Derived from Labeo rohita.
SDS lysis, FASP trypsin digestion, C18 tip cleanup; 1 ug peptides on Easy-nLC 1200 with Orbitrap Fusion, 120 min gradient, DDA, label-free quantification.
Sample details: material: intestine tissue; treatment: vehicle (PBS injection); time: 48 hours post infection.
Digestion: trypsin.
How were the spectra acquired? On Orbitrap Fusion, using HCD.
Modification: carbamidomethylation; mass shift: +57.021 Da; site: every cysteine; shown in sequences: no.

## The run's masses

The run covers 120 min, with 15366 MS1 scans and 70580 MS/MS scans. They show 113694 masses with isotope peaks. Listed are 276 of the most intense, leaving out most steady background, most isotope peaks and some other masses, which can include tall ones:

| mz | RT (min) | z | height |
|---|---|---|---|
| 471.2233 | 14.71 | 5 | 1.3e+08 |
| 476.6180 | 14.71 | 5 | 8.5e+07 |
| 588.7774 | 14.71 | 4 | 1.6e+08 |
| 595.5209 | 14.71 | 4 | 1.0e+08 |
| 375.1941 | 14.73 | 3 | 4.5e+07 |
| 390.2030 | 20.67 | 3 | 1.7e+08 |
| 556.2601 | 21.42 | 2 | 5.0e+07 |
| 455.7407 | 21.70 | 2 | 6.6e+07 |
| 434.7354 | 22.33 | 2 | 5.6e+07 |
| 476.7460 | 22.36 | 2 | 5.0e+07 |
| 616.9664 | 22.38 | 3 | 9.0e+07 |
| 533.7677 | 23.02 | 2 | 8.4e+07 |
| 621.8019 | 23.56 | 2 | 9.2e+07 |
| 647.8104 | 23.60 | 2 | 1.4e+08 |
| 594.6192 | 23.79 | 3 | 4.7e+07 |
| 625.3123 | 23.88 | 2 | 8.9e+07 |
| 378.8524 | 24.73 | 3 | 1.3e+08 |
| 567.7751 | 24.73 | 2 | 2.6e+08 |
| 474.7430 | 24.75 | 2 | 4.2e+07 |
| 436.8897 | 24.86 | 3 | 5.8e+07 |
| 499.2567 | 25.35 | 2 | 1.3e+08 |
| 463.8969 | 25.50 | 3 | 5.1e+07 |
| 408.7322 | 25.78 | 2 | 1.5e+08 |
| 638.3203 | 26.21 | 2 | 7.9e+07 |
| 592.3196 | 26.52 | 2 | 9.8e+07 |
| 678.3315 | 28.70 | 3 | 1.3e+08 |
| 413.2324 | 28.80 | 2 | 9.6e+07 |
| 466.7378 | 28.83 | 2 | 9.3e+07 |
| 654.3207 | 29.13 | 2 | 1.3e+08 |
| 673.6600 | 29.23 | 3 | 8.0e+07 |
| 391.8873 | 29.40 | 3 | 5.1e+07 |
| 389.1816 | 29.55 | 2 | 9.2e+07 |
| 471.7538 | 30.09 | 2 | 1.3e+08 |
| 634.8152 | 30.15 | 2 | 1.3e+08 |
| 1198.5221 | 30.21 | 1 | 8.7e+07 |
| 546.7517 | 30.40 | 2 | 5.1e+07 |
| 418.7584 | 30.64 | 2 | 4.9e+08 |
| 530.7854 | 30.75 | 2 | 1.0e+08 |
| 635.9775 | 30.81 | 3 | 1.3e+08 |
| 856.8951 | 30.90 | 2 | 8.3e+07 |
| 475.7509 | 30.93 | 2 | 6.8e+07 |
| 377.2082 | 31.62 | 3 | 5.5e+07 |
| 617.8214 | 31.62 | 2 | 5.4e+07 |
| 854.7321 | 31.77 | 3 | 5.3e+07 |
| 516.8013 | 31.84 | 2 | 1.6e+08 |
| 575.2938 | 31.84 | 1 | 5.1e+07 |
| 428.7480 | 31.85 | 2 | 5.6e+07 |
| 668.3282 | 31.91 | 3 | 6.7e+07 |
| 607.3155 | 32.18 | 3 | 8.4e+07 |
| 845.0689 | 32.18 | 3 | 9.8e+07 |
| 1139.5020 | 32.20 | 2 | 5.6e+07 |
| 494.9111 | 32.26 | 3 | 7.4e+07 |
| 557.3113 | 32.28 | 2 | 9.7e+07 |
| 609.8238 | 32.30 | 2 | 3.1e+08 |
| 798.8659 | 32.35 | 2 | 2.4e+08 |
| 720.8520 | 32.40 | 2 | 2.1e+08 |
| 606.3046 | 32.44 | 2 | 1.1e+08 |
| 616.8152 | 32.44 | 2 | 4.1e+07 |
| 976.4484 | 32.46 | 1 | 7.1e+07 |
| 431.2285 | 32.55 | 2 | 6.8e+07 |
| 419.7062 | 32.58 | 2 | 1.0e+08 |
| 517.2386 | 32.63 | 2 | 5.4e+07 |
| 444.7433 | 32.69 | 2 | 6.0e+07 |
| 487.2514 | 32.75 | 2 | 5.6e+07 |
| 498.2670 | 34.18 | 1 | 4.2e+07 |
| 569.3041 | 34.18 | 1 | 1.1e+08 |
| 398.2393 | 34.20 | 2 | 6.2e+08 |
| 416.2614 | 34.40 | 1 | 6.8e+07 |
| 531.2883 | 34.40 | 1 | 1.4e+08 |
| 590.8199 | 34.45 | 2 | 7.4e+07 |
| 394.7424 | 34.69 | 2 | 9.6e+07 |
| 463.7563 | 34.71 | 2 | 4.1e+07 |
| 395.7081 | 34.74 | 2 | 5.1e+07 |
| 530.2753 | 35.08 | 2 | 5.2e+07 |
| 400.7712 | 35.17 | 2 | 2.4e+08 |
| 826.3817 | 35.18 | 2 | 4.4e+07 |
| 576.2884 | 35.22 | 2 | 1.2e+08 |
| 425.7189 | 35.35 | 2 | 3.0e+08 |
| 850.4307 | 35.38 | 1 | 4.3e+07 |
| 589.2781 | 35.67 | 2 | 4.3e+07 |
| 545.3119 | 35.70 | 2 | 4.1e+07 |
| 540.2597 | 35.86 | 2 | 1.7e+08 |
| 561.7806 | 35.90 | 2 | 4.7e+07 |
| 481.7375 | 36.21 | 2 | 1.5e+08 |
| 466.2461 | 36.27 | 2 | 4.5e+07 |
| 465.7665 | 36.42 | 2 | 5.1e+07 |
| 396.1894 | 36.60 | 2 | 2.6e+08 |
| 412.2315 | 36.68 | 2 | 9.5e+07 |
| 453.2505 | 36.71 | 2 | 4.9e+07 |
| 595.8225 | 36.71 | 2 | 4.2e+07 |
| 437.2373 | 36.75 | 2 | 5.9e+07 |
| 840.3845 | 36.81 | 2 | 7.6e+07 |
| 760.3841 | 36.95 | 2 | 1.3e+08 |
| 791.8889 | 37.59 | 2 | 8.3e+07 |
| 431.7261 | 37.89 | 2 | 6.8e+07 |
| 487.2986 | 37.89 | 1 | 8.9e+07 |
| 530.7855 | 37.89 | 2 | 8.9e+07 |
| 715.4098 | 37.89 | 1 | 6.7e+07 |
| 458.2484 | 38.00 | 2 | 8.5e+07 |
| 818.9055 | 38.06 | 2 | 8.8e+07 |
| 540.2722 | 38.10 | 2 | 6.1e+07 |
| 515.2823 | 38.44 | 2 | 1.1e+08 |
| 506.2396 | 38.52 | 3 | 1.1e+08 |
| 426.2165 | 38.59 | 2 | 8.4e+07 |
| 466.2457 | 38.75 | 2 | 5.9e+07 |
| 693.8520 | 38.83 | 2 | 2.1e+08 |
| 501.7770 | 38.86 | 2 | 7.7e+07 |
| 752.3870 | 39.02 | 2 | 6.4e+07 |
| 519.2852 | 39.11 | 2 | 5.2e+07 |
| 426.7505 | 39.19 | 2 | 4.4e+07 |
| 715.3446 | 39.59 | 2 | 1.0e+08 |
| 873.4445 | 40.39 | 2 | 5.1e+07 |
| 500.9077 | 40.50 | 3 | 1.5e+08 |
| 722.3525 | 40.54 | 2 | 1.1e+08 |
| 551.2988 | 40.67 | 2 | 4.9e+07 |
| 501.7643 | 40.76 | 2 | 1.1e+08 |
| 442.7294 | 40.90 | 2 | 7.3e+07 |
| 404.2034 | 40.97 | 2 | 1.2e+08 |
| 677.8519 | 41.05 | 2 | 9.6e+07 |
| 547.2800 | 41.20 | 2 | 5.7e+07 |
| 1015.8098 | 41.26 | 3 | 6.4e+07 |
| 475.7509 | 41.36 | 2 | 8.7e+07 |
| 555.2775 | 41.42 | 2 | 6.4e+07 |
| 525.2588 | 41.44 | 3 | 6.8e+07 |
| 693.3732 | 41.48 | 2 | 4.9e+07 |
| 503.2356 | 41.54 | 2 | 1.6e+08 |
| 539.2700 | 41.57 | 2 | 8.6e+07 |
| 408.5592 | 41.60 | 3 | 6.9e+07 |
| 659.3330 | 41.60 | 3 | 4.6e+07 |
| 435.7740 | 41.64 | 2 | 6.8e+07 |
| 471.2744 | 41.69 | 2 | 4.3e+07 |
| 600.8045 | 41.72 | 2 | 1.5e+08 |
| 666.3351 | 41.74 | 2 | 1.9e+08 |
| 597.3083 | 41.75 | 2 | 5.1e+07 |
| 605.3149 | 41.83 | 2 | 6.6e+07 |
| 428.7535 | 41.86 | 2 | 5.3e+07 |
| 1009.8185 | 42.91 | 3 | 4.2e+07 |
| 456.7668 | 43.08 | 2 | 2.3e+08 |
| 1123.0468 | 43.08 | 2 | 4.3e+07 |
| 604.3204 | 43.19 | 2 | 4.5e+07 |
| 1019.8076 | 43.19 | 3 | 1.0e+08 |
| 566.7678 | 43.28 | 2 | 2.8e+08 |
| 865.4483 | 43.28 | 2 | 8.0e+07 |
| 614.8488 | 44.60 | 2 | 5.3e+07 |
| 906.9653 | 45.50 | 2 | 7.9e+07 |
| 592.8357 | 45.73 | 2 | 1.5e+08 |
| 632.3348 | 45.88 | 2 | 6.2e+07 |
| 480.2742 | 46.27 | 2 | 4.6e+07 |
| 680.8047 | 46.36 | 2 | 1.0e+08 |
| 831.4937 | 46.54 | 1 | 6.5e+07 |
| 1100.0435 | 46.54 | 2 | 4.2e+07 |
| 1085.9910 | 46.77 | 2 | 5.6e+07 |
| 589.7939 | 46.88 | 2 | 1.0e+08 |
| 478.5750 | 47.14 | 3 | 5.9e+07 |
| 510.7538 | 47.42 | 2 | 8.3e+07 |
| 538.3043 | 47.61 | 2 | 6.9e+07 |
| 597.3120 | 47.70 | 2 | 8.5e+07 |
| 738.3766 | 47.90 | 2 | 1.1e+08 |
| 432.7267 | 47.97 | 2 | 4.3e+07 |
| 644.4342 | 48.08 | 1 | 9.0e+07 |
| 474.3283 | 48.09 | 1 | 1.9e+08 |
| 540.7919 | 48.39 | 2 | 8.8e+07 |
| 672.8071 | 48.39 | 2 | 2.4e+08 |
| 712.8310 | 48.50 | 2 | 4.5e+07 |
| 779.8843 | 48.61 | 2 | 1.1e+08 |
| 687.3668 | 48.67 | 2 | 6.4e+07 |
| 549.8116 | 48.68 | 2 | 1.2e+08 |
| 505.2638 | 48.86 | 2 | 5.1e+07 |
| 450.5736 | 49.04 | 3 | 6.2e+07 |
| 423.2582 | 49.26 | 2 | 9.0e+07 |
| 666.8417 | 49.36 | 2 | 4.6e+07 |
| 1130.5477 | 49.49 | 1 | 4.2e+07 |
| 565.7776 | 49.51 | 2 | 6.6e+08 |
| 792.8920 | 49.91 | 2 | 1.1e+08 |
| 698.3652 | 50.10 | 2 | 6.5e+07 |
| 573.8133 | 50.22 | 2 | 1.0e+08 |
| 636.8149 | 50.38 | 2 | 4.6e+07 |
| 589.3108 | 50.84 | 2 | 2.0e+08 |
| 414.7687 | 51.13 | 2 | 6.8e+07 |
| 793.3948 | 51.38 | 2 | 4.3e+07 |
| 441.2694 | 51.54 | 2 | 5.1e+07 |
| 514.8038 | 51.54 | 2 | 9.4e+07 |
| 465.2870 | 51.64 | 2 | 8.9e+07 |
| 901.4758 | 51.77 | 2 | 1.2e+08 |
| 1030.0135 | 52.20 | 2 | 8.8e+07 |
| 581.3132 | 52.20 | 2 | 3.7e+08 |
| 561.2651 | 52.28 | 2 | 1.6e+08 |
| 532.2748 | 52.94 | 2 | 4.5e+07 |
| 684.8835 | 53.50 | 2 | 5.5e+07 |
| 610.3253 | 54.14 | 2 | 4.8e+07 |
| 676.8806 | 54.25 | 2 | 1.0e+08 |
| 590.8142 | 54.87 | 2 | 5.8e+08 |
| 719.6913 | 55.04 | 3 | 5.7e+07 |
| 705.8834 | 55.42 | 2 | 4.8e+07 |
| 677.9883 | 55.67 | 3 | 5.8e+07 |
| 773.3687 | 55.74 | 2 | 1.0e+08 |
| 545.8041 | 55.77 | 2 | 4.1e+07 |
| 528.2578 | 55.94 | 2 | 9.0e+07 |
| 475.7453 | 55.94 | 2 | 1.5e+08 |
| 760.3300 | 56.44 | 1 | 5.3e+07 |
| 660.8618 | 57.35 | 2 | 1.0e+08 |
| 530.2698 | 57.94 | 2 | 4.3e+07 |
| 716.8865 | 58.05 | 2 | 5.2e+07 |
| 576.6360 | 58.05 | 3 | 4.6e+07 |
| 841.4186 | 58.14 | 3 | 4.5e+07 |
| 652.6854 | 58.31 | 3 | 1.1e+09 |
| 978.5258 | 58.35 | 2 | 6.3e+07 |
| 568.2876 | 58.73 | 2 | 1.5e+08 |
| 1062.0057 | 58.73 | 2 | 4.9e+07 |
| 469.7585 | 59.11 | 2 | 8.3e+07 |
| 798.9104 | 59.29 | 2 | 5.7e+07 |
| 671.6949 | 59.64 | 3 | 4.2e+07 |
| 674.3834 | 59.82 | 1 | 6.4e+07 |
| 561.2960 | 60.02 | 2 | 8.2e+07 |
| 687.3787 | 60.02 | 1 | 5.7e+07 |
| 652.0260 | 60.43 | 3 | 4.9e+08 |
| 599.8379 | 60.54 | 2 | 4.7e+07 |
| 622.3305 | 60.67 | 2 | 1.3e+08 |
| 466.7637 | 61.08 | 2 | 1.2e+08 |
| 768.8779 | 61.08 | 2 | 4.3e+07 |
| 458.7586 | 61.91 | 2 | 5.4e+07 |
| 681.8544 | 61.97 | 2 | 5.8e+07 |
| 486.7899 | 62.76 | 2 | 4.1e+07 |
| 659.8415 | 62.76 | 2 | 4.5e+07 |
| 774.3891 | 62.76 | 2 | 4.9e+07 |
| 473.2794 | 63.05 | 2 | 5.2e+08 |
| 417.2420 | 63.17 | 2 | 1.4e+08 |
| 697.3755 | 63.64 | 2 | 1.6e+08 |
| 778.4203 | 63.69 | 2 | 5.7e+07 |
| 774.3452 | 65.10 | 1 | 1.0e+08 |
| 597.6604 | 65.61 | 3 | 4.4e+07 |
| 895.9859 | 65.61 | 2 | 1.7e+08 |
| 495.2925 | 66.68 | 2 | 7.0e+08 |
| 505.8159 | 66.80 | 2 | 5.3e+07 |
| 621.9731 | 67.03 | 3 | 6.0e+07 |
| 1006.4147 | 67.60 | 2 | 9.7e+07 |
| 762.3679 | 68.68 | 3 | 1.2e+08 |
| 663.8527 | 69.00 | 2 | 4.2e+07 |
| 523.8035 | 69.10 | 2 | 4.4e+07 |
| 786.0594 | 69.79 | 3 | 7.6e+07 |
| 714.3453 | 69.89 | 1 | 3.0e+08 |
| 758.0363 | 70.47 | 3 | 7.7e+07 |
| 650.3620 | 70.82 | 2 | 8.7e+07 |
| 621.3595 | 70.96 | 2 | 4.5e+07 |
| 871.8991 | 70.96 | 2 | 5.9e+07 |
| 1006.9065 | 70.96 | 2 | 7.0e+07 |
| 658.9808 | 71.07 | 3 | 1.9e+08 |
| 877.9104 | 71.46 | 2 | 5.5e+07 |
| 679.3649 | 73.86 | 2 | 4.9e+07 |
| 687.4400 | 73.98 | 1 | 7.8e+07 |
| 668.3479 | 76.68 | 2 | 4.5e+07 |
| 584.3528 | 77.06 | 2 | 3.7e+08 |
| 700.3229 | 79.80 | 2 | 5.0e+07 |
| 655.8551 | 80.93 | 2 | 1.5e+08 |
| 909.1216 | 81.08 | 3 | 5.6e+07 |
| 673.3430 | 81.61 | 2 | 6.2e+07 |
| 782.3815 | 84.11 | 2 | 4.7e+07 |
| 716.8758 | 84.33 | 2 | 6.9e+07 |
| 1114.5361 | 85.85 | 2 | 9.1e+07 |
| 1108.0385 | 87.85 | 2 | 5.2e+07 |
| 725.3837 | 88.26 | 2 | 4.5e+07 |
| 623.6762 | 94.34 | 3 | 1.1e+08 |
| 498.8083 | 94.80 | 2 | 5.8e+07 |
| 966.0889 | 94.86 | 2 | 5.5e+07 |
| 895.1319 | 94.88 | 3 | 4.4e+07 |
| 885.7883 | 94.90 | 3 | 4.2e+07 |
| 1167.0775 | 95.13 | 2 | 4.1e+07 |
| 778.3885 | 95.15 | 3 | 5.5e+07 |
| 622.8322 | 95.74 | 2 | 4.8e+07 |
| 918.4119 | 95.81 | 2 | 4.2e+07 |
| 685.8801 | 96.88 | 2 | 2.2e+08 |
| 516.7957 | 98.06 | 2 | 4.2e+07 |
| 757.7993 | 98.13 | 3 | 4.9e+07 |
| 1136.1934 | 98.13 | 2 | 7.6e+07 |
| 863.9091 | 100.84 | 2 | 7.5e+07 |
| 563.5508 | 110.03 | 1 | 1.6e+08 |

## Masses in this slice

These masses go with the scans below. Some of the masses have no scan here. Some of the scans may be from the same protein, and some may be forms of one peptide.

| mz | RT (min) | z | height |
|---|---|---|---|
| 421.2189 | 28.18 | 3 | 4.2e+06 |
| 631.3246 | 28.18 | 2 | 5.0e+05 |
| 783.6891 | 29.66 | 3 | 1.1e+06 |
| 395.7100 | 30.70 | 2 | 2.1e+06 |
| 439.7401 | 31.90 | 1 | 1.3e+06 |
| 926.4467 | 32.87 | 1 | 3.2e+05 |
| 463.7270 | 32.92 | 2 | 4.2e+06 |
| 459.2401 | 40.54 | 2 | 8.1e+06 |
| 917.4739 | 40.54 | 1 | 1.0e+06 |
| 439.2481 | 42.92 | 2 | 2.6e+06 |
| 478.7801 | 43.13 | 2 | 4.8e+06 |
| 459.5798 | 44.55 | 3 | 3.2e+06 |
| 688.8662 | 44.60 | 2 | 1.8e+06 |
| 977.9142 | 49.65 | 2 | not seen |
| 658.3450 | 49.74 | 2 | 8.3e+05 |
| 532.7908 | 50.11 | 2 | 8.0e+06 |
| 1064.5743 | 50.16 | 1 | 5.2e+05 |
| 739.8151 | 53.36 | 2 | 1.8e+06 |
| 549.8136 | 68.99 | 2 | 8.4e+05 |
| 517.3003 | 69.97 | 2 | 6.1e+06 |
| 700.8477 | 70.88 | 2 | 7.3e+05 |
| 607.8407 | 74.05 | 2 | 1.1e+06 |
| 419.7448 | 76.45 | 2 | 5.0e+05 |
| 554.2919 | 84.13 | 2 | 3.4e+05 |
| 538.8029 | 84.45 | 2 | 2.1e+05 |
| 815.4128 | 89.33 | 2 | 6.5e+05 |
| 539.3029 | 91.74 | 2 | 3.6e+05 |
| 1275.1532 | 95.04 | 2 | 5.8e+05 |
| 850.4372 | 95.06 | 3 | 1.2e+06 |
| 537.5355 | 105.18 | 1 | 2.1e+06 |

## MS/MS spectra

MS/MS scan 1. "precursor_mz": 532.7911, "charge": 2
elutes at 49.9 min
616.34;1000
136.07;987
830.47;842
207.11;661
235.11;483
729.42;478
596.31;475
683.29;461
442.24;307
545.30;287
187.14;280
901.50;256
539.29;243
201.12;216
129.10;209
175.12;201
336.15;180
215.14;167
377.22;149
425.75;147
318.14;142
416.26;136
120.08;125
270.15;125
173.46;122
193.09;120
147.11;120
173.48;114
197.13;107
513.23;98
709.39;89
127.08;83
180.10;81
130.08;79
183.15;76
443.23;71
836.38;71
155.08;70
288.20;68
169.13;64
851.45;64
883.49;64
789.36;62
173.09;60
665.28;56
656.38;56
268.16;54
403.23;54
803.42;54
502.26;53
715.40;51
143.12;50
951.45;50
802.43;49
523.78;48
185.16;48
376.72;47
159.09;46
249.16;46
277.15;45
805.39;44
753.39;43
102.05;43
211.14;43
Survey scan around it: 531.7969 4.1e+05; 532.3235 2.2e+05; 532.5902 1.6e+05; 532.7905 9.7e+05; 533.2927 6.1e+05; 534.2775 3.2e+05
First choice: YATLAEQLR 99%
Fragment annotation: E immonium at 102.05, Y immonium at 136.07, int. AT-H2O at 155.08, int. AT at 173.09, y1 at 175.12, int. TL-CO at 187.14, int. TL-H2O at 197.13, a2 at 207.11, int. TL at 215.14, b2 at 235.11, y2 at 288.20, b3-H2O at 318.14, b3 at 336.15, y3 at 416.26, b5-H2O at 502.26, precursor-H2O++ at 523.78, y4 at 545.30, y5 at 616.34, y6 at 729.42, y7 at 830.47, y8-H2O at 883.49, y8 at 901.50

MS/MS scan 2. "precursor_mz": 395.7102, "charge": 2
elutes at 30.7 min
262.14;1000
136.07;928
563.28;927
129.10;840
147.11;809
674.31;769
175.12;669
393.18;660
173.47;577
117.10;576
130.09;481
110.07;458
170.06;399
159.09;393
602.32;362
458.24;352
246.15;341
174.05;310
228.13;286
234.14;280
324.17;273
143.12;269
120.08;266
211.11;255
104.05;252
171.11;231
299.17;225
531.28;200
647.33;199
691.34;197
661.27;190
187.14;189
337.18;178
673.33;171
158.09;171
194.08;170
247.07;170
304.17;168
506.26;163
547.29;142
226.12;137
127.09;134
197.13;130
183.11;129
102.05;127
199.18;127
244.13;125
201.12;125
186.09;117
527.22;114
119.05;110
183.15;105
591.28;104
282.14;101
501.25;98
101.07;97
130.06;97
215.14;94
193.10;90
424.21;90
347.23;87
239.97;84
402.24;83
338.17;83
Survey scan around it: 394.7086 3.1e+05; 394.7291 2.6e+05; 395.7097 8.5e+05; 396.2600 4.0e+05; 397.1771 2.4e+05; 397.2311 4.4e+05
First choice: VQGLMDK 99%
Fragment annotation: Q immonium at 101.07, M immonium at 104.05, y1-H2O at 129.10, y1-NH3 at 130.09, y1 at 147.11, b2-NH3 at 211.11, b2 at 228.13, y2-H2O at 244.13, y2 at 262.14, y5++ at 282.14, int. QGL at 299.17, y3 at 393.18, y4 at 506.26, y5 at 563.28, y6-H2O at 673.33, y6-NH3 at 674.31, y6 at 691.34

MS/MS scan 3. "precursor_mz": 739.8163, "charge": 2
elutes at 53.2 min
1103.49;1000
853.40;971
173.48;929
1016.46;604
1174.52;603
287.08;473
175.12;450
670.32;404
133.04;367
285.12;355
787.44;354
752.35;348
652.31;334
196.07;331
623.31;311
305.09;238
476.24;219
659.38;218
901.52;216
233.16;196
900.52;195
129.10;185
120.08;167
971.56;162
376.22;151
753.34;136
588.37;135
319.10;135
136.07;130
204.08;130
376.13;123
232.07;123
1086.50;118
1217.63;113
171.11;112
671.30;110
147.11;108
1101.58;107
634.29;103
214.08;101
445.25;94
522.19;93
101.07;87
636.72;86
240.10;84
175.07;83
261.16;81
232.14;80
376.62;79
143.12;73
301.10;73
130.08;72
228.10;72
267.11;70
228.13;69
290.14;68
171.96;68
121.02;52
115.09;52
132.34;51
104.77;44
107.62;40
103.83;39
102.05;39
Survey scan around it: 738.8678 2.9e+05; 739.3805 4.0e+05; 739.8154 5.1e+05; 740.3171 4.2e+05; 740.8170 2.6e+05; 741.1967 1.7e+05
First choice: GSCASYTEFSVDR 99%
Fragment annotation: E immonium at 102.05, F immonium at 120.08, C(cam) immonium at 133.04, Y immonium at 136.07, y1 at 175.12, int. CA-CO at 204.08, int. CA at 232.07, b3-H2O at 287.08, y2 at 290.14, b3 at 305.09, int. SCA at 319.10, b4 at 376.13, y4 at 476.24, y5 at 623.31, y6 at 752.35, y7 at 853.40, y8 at 1016.46, y9 at 1103.49, y10 at 1174.52
Probable second peptide in the scan: SSNSEAIQTINVGR (2+, m/z 738.38): b2 at 175.07, y2 at 232.14, y4 at 445.25, y6 at 659.38, y7 at 787.44, y9 at 971.56

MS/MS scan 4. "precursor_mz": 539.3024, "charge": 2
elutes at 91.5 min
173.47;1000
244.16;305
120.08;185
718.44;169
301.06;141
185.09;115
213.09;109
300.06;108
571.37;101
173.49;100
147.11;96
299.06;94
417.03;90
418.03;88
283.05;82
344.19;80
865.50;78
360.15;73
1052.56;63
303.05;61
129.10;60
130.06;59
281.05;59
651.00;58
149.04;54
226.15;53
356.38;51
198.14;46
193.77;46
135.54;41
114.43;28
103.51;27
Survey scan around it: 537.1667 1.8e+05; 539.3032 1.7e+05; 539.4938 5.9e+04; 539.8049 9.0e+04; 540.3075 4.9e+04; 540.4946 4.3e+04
First choice: DPFFTLLPK 90%
Fragment annotation: F immonium at 120.08, y1-H2O at 129.10, y1 at 147.11, a2 at 185.09, b2 at 213.09, y2-H2O at 226.15, y2 at 244.16, b3 at 360.15, y5 at 571.37, y6 at 718.44, y7 at 865.50

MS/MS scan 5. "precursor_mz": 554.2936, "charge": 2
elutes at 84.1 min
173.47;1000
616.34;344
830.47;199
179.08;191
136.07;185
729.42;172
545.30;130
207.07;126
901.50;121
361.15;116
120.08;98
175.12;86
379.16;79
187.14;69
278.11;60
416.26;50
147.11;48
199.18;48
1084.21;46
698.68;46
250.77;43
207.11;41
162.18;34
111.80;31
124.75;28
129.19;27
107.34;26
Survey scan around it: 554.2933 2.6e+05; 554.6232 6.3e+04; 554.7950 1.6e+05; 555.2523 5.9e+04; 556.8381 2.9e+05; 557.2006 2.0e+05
Compared with scan 1, this peptide measures about 43.00 Da heavier. The peaks in common include that scan's y1, y3, y4, y5, y6, y7 and y8. Moved by the same mass: scan 1's b2 to 278.11, b3 to 379.16.
First choice: [Carbamyl]-YATLAEQLR 85%
Fragment annotation: Y immonium at 136.07, y1 at 175.12, a1 at 179.08, b1 at 207.07, b2 at 278.11, b3-H2O at 361.15, b3 at 379.16, y3 at 416.26, y4 at 545.30, y5 at 616.34, y6 at 729.42, y7 at 830.47, y8 at 901.50

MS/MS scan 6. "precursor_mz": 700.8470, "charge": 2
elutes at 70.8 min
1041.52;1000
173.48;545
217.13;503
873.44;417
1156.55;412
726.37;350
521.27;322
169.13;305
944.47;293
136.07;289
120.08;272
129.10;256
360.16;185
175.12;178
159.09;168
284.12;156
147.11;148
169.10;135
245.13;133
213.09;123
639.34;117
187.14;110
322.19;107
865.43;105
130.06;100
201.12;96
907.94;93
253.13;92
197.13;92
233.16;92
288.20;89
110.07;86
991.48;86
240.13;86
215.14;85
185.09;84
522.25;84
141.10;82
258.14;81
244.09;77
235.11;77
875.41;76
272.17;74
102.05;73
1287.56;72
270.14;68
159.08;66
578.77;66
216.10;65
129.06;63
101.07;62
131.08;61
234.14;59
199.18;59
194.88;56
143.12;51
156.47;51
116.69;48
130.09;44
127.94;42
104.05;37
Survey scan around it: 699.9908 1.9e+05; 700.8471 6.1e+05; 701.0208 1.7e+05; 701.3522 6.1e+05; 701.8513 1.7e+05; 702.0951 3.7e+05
First choice: IMDPAFSSTYLR 99%
Fragment annotation: M immonium at 104.05, F immonium at 120.08, Y immonium at 136.07, int. PA-CO at 141.10, int. PA at 169.10, y1 at 175.12, int. DP-CO at 185.09, int. DP at 213.09, a2 at 217.13, b2 at 245.13, int. DPA at 284.12, y2 at 288.20, b3 at 360.16, y9++ at 521.27, y5 at 639.34, y6 at 726.37, y7 at 873.44, y8 at 944.47, y9 at 1041.52, y10 at 1156.55

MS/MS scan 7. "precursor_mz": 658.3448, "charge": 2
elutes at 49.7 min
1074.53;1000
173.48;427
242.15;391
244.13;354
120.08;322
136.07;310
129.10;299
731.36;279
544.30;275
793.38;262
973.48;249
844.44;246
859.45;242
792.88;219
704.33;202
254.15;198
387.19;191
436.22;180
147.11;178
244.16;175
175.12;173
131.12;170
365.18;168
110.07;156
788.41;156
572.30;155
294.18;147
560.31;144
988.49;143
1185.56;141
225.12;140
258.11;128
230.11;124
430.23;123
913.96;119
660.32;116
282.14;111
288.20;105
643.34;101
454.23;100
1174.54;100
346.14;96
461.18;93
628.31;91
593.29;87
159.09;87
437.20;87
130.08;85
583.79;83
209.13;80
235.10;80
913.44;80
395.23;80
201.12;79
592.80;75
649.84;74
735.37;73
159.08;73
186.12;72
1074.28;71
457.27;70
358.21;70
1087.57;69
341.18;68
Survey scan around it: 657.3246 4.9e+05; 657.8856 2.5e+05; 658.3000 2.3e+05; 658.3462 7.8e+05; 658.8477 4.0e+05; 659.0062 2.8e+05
First choice: IQTELANEELR 99%
Fragment annotation: y1 at 175.12, b2-NH3 at 225.12, b2 at 242.15, y2 at 288.20, b4-H2O at 454.23, y10-H2O++ at 592.80, y10-NH3++ at 593.29, precursor-NH3++ at 649.84, y5 at 660.32, y6 at 731.36, y7 at 844.44, y8 at 973.48, y9 at 1074.53, y10-NH3 at 1185.56

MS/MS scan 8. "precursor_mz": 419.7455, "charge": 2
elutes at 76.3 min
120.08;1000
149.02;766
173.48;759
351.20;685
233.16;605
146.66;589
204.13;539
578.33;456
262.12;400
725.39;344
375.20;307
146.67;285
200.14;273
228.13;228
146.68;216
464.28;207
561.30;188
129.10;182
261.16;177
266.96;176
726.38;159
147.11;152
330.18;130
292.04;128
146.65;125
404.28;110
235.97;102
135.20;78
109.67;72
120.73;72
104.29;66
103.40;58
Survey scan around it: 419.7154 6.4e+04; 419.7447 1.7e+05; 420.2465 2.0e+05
First choice: LFNLFGK 99%
Fragment annotation: F immonium at 120.08, y1-H2O at 129.10, y1 at 147.11, int. NL-CO at 200.14, y2 at 204.13, int. NL at 228.13, a2 at 233.16, b2 at 261.16, int. FN at 262.12, y3 at 351.20, b3 at 375.20, y4 at 464.28, y5-NH3 at 561.30, y5 at 578.33, y6 at 725.39

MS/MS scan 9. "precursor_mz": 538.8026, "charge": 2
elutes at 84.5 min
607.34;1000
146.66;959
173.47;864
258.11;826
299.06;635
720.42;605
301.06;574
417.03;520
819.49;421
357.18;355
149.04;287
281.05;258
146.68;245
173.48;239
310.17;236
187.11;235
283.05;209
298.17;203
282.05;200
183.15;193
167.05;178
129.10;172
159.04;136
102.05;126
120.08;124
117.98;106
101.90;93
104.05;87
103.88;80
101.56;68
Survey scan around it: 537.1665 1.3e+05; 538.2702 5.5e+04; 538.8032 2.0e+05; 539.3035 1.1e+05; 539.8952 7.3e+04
First choice: [Carbamyl]-DVVLPSIYK 85%
Fragment annotation: y1-H2O at 129.10, b1 at 159.04, b2 at 258.11, int. LPS at 298.17, y2 at 310.17, b3 at 357.18, y5 at 607.34, y6 at 720.42, y7 at 819.49

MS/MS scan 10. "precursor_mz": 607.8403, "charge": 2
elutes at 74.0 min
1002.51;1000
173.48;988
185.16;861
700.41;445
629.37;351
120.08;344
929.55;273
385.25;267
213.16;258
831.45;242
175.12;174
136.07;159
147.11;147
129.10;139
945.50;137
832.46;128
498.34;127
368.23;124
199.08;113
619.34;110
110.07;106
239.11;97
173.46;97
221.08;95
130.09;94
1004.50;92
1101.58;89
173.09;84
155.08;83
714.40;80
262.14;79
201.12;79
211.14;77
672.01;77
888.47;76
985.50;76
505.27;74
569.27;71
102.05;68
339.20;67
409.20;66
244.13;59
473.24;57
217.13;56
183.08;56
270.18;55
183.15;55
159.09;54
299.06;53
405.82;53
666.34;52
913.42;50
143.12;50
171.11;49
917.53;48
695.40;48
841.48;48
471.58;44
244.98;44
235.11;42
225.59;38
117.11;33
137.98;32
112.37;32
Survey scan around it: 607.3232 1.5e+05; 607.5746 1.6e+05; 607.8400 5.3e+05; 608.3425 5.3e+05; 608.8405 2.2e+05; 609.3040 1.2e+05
First choice: LVGNMAMLPLR 99%
Fragment annotation: y1 at 175.12, int. LP-CO at 183.15, a2 at 185.16, int. LP at 211.14, b2 at 213.16, b3 at 270.18, y3-NH3 at 368.23, y3 at 385.25, y4 at 498.34, b6-NH3 at 569.27, y5 at 629.37, y6 at 700.41, y7 at 831.45, y8 at 945.50, y9 at 1002.51, y10 at 1101.58

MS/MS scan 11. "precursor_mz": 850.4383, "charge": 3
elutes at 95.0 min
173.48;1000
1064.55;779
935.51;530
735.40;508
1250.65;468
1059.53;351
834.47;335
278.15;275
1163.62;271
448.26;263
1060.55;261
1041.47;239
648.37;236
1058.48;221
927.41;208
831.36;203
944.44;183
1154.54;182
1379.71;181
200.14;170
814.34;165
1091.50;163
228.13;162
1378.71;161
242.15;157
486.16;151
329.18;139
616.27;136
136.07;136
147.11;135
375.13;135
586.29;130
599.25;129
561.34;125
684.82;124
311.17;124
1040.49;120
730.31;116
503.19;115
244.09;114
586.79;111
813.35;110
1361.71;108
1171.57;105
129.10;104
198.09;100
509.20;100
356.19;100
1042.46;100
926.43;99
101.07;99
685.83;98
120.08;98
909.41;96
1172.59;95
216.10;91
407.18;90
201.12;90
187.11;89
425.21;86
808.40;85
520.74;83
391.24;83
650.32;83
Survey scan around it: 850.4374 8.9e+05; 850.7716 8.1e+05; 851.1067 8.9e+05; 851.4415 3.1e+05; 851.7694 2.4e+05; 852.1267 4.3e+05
First choice: QMDQLNTLNIQSVETVSSLGIMK 99%
Fragment annotation: a1 at 101.07, y1-H2O at 129.10, y1 at 147.11, int. SV at 187.11, int. NT-H2O at 198.09, int. LN-CO at 200.14, int. TV at 201.12, int. NT at 216.10, int. LN at 228.13, int. QL at 242.15, int. DQ at 244.09, y2 at 278.15, int. LNT-H2O at 311.17, int. LNT at 329.18, b3 at 375.13, y3 at 391.24, y4 at 448.26, b4-NH3 at 486.16, b4 at 503.19, y5 at 561.34, b5-NH3 at 599.25, b5 at 616.27, y6 at 648.37, b6 at 730.31, y7 at 735.40, b7-H2O at 813.35, b7 at 831.36, y8 at 834.47, b8-H2O at 926.43, b8-NH3 at 927.41, y9 at 935.51, b8 at 944.44, b9-NH3 at 1041.47, b9 at 1058.48, y10 at 1064.55, b10-NH3 at 1154.54, y11 at 1163.62, b10 at 1171.57, y12 at 1250.65, y13 at 1378.71, y13 isotope at 1379.71

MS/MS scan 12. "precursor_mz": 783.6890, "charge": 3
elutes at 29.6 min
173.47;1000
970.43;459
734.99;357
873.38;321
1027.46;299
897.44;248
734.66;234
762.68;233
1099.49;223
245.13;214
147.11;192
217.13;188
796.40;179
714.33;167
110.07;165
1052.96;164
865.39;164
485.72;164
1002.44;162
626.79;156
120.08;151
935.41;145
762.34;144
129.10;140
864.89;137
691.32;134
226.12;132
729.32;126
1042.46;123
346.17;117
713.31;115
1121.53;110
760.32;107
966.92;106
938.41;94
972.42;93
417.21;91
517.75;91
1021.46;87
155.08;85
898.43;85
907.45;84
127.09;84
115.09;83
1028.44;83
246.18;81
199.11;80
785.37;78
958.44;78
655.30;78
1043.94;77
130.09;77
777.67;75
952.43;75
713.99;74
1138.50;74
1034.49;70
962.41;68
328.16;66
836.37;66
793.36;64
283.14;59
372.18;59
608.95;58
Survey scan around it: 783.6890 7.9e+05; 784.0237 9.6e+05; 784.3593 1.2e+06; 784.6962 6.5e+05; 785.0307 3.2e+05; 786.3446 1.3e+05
First choice: FPTAGM[Oxidation]GSTSSSTSHTSSSTSTVK 99%
Fragment annotation: H immonium at 110.07, F immonium at 120.08, y1-H2O at 129.10, y1-NH3 at 130.09, y1 at 147.11, a2 at 217.13, b2 at 245.13, y2 at 246.18, b3-H2O at 328.16, b3 at 346.17, b4 at 417.21, y10++ at 517.75, y13++ at 655.30, y23+++ at 734.66, y23+++ isotope at 734.99, precursor-H2O+++ at 777.67, y8 at 796.40, y18++ at 864.89, y18++ isotope at 865.39, y9 at 897.44, y19++ at 938.41, y20++ at 966.92, y21-CH4SO++ at 970.43, y21++ at 1002.44, y22-H2O++ at 1043.94, y22++ at 1052.96, y11 at 1121.53

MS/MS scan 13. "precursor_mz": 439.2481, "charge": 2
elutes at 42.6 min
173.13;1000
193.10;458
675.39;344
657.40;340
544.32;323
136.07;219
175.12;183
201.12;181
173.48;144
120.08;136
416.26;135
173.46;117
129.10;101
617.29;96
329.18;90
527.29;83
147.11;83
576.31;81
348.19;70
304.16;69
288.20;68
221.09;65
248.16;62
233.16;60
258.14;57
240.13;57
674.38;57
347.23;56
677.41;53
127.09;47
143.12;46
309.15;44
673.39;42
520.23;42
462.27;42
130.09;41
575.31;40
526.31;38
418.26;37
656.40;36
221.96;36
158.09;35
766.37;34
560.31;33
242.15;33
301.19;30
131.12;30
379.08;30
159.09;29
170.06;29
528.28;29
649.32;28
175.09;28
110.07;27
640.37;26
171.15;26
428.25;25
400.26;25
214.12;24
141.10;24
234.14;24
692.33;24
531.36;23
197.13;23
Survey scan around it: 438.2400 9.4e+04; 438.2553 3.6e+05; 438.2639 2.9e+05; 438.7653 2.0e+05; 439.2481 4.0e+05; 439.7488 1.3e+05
First choice: GYLQQIR 98%
Fragment annotation: Y immonium at 136.07, y1-NH3 at 158.09, y1 at 175.12, a2 at 193.10, b2 at 221.09, y2 at 288.20, y3 at 416.26, y4-H2O at 526.31, y4-NH3 at 527.29, y4 at 544.32, y5-NH3 at 640.37, y5 at 657.40

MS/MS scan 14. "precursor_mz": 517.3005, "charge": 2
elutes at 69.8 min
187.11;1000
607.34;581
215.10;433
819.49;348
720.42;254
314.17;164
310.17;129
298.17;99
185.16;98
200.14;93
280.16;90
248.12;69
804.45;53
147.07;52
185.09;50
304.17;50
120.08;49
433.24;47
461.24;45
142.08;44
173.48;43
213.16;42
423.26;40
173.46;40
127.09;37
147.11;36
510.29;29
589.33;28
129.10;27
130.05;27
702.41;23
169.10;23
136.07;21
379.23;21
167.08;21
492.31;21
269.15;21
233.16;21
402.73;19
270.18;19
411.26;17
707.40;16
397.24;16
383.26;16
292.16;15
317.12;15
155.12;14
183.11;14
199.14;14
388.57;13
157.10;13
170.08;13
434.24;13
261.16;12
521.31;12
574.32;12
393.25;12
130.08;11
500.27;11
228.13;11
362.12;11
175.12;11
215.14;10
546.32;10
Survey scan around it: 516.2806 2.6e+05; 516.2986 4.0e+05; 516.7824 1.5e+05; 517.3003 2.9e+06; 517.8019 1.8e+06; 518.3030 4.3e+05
Against scan 9, this peptide measures about 43.00 Da lighter. Shared peaks include that scan's y2, y5, y6 and y7. Shifted by that mass: scan 9's b2 to 215.10, b3 to 314.17.
First choice: DVVLPSIYK 99%
Fragment annotation: y1-H2O at 129.10, y1-NH3 at 130.08, Y immonium at 136.07, y1 at 147.11, int. PS-CO at 157.10, int. PS-H2O at 167.08, int. PS at 185.09, int. VL-CO at 185.16, a2 at 187.11, int. VV at 199.14, int. VL at 213.16, b2 at 215.10, int. LPS-H2O at 280.16, y2-H2O at 292.16, int. LPS at 298.17, y5++ at 304.17, y2 at 310.17, b3 at 314.17, int. VLPS at 397.24, int. LPSI at 411.26, y3 at 423.26, int. PSIY at 461.24, y4 at 510.29, y5-H2O at 589.33, y5 at 607.34, y6-H2O at 702.41, y6 at 720.42, y7 at 819.49

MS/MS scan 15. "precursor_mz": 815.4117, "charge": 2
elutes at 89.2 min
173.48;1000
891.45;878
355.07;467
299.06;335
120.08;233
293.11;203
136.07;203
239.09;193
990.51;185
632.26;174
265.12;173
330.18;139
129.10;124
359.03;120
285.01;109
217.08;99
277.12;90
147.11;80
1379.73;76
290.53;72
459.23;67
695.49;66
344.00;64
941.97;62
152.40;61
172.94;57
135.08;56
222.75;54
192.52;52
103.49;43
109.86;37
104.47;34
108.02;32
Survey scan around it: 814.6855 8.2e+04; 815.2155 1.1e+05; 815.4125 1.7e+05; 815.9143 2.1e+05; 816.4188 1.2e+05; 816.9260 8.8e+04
First choice: YEFSLVPGQSFDIK 75%
Fragment annotation: F immonium at 120.08, y1-H2O at 129.10, Y immonium at 136.07, y1 at 147.11, a2 at 265.12, b2 at 293.11, y8 at 891.45, y9 at 990.51

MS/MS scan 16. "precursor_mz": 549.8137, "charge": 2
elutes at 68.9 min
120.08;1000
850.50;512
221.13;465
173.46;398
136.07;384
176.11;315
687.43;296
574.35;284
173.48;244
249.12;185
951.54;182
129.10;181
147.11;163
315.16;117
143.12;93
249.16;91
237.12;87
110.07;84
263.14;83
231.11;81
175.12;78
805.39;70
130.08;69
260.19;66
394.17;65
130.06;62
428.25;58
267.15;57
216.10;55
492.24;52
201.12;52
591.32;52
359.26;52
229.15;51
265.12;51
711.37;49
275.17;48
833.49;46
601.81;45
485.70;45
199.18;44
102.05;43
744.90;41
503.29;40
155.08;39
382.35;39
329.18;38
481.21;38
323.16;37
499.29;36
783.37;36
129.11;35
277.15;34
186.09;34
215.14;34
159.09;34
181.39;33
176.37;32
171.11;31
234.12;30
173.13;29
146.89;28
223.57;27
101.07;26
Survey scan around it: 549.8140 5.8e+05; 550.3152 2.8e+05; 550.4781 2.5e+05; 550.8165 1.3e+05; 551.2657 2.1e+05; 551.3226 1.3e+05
First choice: FTYLSQVLK 99%
Fragment annotation: Q immonium at 101.07, F immonium at 120.08, y1-H2O at 129.10, y1-NH3 at 130.08, Y immonium at 136.07, y1 at 147.11, int. LS-CO at 173.13, int. LS at 201.12, int. SQ at 216.10, a2 at 221.13, b2-H2O at 231.11, int. TY-CO at 237.12, b2 at 249.12, int. YL-CO at 249.16, y2 at 260.19, int. TY at 265.12, int. YL at 277.15, int. SQV at 315.16, int. LSQ at 329.18, y3 at 359.26, b3-H2O at 394.17, int. LSQV at 428.25, int. YLSQ at 492.24, y5 at 574.35, y6 at 687.43, y7 at 850.50, y8 at 951.54

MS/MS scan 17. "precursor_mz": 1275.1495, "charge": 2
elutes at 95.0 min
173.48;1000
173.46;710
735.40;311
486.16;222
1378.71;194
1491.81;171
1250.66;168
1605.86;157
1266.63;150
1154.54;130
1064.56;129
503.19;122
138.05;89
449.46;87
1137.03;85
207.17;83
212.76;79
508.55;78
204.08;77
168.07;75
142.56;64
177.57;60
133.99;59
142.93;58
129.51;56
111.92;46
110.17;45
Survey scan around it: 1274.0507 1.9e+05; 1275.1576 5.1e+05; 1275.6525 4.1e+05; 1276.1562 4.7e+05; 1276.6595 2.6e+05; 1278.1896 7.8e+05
The same neutral mass as scan 11, at another charge and at about the same time. Recurring here: that scan's b4, y7, y10, y12 and y13.
First choice: QMDQLNTLNIQSVETVSSLGIMK 90%
Fragment annotation: b4-NH3 at 486.16, b4 at 503.19, y7 at 735.40, y10 at 1064.56, b10-NH3 at 1154.54, y12 at 1250.66, precursor-NH3++ at 1266.63, y13 at 1378.71, y14 at 1491.81, y15 at 1605.86

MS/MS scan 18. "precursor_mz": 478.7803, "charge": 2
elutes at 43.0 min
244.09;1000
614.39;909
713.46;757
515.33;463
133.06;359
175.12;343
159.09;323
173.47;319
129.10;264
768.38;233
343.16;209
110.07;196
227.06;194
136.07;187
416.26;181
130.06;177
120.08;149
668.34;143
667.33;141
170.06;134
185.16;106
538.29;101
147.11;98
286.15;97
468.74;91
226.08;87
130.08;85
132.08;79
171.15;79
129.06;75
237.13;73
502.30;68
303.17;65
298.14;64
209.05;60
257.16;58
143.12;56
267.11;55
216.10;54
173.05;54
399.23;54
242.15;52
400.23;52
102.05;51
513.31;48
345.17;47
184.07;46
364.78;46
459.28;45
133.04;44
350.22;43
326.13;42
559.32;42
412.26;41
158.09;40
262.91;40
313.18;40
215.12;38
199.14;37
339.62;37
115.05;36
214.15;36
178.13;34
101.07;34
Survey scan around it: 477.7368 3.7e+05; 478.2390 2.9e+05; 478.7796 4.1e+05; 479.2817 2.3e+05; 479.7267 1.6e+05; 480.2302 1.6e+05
First choice: DQVVVIQR 99%
Fragment annotation: Q immonium at 101.07, y1-NH3 at 158.09, int. VV-CO at 171.15, y1 at 175.12, int. VV at 199.14, int. IQ-CO at 214.15, a2 at 216.10, b2-H2O at 226.08, b2-NH3 at 227.06, int. IQ at 242.15, b2 at 244.09, y2-NH3 at 286.15, y2 at 303.17, b3-NH3 at 326.13, b3 at 343.16, y3-NH3 at 399.23, y3 at 416.26, y4 at 515.33, y5 at 614.39, y6 at 713.46

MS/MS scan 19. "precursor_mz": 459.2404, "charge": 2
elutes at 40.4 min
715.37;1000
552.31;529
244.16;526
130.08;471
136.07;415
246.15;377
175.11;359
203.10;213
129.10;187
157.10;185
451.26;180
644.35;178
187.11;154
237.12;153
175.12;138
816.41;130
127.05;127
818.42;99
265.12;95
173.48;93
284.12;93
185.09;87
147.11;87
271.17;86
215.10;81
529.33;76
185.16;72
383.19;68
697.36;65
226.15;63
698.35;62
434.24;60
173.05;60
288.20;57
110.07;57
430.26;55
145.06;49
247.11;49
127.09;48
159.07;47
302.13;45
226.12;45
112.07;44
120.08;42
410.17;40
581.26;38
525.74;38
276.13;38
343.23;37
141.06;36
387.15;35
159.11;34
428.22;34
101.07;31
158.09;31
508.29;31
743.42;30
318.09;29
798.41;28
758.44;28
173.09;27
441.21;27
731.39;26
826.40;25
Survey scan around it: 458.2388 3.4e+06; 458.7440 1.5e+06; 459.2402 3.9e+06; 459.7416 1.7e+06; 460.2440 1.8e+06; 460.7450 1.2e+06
First choice: TTYTYLR 99%
Fragment annotation: Y immonium at 136.07, y1-NH3 at 158.09, a2 at 175.11, y1 at 175.12, b2-H2O at 185.09, b2 at 203.10, int. TY-CO at 237.12, int. TY-H2O at 247.11, int. TY at 265.12, y2-NH3 at 271.17, y2 at 288.20, y3-NH3 at 434.24, y3 at 451.26, y4 at 552.31, y5-H2O at 697.36, y5 at 715.37, y6-H2O at 798.41, y6 at 816.41

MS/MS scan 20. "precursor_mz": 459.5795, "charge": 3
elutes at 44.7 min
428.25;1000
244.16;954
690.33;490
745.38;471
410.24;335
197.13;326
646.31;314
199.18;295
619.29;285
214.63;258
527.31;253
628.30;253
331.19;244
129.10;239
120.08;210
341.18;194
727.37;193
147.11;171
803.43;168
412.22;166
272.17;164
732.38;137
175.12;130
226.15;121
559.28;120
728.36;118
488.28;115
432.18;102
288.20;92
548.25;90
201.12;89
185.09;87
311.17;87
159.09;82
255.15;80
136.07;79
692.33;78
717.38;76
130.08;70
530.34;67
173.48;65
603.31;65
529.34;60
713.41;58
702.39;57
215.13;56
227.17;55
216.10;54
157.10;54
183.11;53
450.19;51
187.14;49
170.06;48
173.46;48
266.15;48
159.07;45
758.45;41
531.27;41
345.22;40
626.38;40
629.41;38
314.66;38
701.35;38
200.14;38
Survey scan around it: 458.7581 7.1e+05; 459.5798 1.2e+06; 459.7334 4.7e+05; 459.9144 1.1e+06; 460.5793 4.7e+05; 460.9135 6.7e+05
First choice: KTTPVTMKMDPK 90%
Fragment annotation: y1-H2O at 129.10, y1-NH3 at 130.08, y1 at 147.11, b3-H2O++ at 157.10, b4++ at 214.63, y2-H2O at 226.15, y2 at 244.16, b3 at 331.19, y3-H2O at 341.18, b4-H2O at 410.24, b4 at 428.25, b5 at 527.31

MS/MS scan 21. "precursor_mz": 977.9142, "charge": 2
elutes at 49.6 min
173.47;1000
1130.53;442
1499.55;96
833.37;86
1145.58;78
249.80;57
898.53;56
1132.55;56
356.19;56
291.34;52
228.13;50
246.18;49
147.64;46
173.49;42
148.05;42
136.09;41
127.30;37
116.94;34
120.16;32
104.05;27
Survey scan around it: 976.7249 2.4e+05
First choice: LNQVCFDEDGSSSPQDR at M+1 65%
Fragment annotation: b2 at 228.13, b3 at 356.19, y8 at 833.37, y13 at 1499.55

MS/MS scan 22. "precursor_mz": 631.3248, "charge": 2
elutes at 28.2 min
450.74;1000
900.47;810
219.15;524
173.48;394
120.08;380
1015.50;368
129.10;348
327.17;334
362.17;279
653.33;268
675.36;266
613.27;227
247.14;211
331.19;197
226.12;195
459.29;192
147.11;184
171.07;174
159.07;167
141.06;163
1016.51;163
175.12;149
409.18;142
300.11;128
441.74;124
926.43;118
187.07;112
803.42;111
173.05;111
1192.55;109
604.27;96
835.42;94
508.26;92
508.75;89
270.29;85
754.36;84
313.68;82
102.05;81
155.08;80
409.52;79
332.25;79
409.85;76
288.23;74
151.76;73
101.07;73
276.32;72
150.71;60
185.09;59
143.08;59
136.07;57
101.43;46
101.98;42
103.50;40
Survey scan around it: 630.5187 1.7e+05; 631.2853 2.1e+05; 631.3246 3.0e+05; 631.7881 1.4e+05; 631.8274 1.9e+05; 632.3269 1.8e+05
First choice: VFDPQTDKPSK 99%
Fragment annotation: Q immonium at 101.07, F immonium at 120.08, y1-H2O at 129.10, y1 at 147.11, int. PS at 185.09, a2 at 219.15, int. PQ at 226.12, b2 at 247.14, y3 at 331.19, b3 at 362.17, y8-H2O++ at 441.74, y8++ at 450.74, y4 at 459.29, y9++ at 508.26, y6 at 675.36, y7 at 803.42, y8 at 900.47, y9 at 1015.50

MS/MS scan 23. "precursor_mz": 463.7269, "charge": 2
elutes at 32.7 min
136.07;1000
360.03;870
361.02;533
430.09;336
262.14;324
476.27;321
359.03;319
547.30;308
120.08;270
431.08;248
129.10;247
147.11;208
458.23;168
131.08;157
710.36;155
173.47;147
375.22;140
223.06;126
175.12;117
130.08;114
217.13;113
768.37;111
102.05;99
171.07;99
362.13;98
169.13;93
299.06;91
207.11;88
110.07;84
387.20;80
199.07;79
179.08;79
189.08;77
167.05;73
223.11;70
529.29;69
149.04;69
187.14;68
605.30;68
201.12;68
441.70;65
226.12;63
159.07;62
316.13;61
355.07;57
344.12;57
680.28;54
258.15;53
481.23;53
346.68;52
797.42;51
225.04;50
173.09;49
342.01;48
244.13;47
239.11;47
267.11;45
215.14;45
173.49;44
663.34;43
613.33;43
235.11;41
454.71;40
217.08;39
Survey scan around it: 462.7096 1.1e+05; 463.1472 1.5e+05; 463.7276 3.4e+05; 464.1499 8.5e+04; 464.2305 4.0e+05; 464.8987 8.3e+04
First choice: ESYATLDK 99%
Fragment annotation: a1 at 102.05, y1-H2O at 129.10, y1-NH3 at 130.08, Y immonium at 136.07, y1 at 147.11, a2 at 189.08, b2-H2O at 199.07, b2 at 217.08, y2-H2O at 244.13, y2 at 262.14, y6-H2O++ at 346.68, b3-H2O at 362.13, y3 at 375.22, y4 at 476.27, y5-H2O at 529.29, y5 at 547.30, y6 at 710.36

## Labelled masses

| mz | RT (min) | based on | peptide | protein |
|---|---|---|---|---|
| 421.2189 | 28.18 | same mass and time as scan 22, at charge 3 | VFDPQTDKPSK | GPN-loop GTPase 3 (A0A498NKJ5) |
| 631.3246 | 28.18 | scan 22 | VFDPQTDKPSK | GPN-loop GTPase 3 (A0A498NKJ5) |
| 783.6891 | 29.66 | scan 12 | FPTAGM[Oxidation]GSTSSSTSHTSSSTSTVK | Fibrinogen alpha chain (A0ABQ8N0W6) |
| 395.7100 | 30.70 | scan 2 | VQGLMDK | Fibrinogen alpha chain (A0ABQ8N0W6) |
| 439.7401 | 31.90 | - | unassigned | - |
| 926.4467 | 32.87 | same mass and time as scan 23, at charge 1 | ESYATLDK | Fibrinogen alpha chain (A0ABQ8N0W6) |
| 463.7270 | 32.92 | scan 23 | ESYATLDK | Fibrinogen alpha chain (A0ABQ8N0W6) |
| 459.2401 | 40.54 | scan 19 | TTYTYLR | Fibrinogen alpha chain (A0ABQ8N0W6) |
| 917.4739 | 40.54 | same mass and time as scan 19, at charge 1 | TTYTYLR | Fibrinogen alpha chain (A0ABQ8N0W6) |
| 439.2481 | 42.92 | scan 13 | GYLQQIR | GPN-loop GTPase 3 (A0A498NKJ5) |
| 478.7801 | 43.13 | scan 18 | DQVVVIQR | Fibrinogen alpha chain (A0ABQ8N0W6) |
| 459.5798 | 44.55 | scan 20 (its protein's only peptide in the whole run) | KTTPVTMKMDPK | 1-phosphatidylinositol 4,5-bisphosphate phosphodiesterase (A0A498NTK9) (rests on one peptide) |
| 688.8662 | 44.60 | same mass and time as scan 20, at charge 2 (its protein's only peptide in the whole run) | KTTPVTMKMDPK | 1-phosphatidylinositol 4,5-bisphosphate phosphodiesterase (A0A498NTK9) (rests on one peptide) |
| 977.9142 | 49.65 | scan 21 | LNQVCFDEDGSSSPQDR at M+1 (uncertain) | Nuclear pore complex protein Nup93 (A0A498MB05), if the peptide is right |
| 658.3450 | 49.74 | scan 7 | IQTELANEELR | Laminin subunit alpha-3-like protein (A0A498MJS5) |
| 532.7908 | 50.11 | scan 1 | YATLAEQLR | Fibrinogen alpha chain (A0ABQ8N0W6) |
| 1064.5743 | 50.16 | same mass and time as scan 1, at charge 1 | YATLAEQLR | Fibrinogen alpha chain (A0ABQ8N0W6) |
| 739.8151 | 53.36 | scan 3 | GSCASYTEFSVDR | Fibrinogen alpha chain (A0ABQ8N0W6) |
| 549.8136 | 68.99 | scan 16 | FTYLSQVLK | Cholesterol 24-hydroxylase (A0A498NKS8) |
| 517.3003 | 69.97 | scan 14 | DVVLPSIYK | Fibrinogen alpha chain (A0ABQ8N0W6) |
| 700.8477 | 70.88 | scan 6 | IMDPAFSSTYLR | Cholesterol 24-hydroxylase (A0A498NKS8) |
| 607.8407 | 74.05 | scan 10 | LVGNMAMLPLR | GPN-loop GTPase 3 (A0A498NKJ5) |
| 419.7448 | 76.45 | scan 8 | LFNLFGK | Cholesterol 24-hydroxylase (A0A498NKS8) |
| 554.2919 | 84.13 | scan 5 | [Carbamyl]-YATLAEQLR | Fibrinogen alpha chain (A0ABQ8N0W6) |
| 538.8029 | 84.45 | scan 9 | [Carbamyl]-DVVLPSIYK | Fibrinogen alpha chain (A0ABQ8N0W6) |
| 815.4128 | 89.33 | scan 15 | YEFSLVPGQSFDIK (uncertain) | Cholesterol 24-hydroxylase (A0A498NKS8), if the peptide is right |
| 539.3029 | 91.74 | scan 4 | DPFFTLLPK | Cholesterol 24-hydroxylase (A0A498NKS8) |
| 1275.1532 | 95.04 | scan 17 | QMDQLNTLNIQSVETVSSLGIMK | Fibrinogen alpha chain (A0ABQ8N0W6) |
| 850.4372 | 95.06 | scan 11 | QMDQLNTLNIQSVETVSSLGIMK | Fibrinogen alpha chain (A0ABQ8N0W6) |
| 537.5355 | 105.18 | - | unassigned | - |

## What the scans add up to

- Scans 1, 2, 3, 5, 9, 11, 12, 14, 17, 18, 19 and 23: 9 peptides of Fibrinogen alpha chain (H4Q32_005523, A0ABQ8N0W6). These scans cover residues 65-71, 103-109, 122-130, 156-163, 177-220, 226-234 and 273-296 of its 898 residues.
- Scans 4, 6, 8 and 16: 4 peptides of Cholesterol 24-hydroxylase (ROHU_004664, A0A498NKS8). These scans cover residues 790-796, 818-829, 906-914 and 1034-1042 of its 1174 residues. Scan 15 may belong here too.
- Scans 10, 13 and 22: 3 peptides of GPN-loop GTPase 3 (ROHU_016226, A0A498NKJ5). These scans cover residues 277-287, 393-399 and 410-420 of its 425 residues.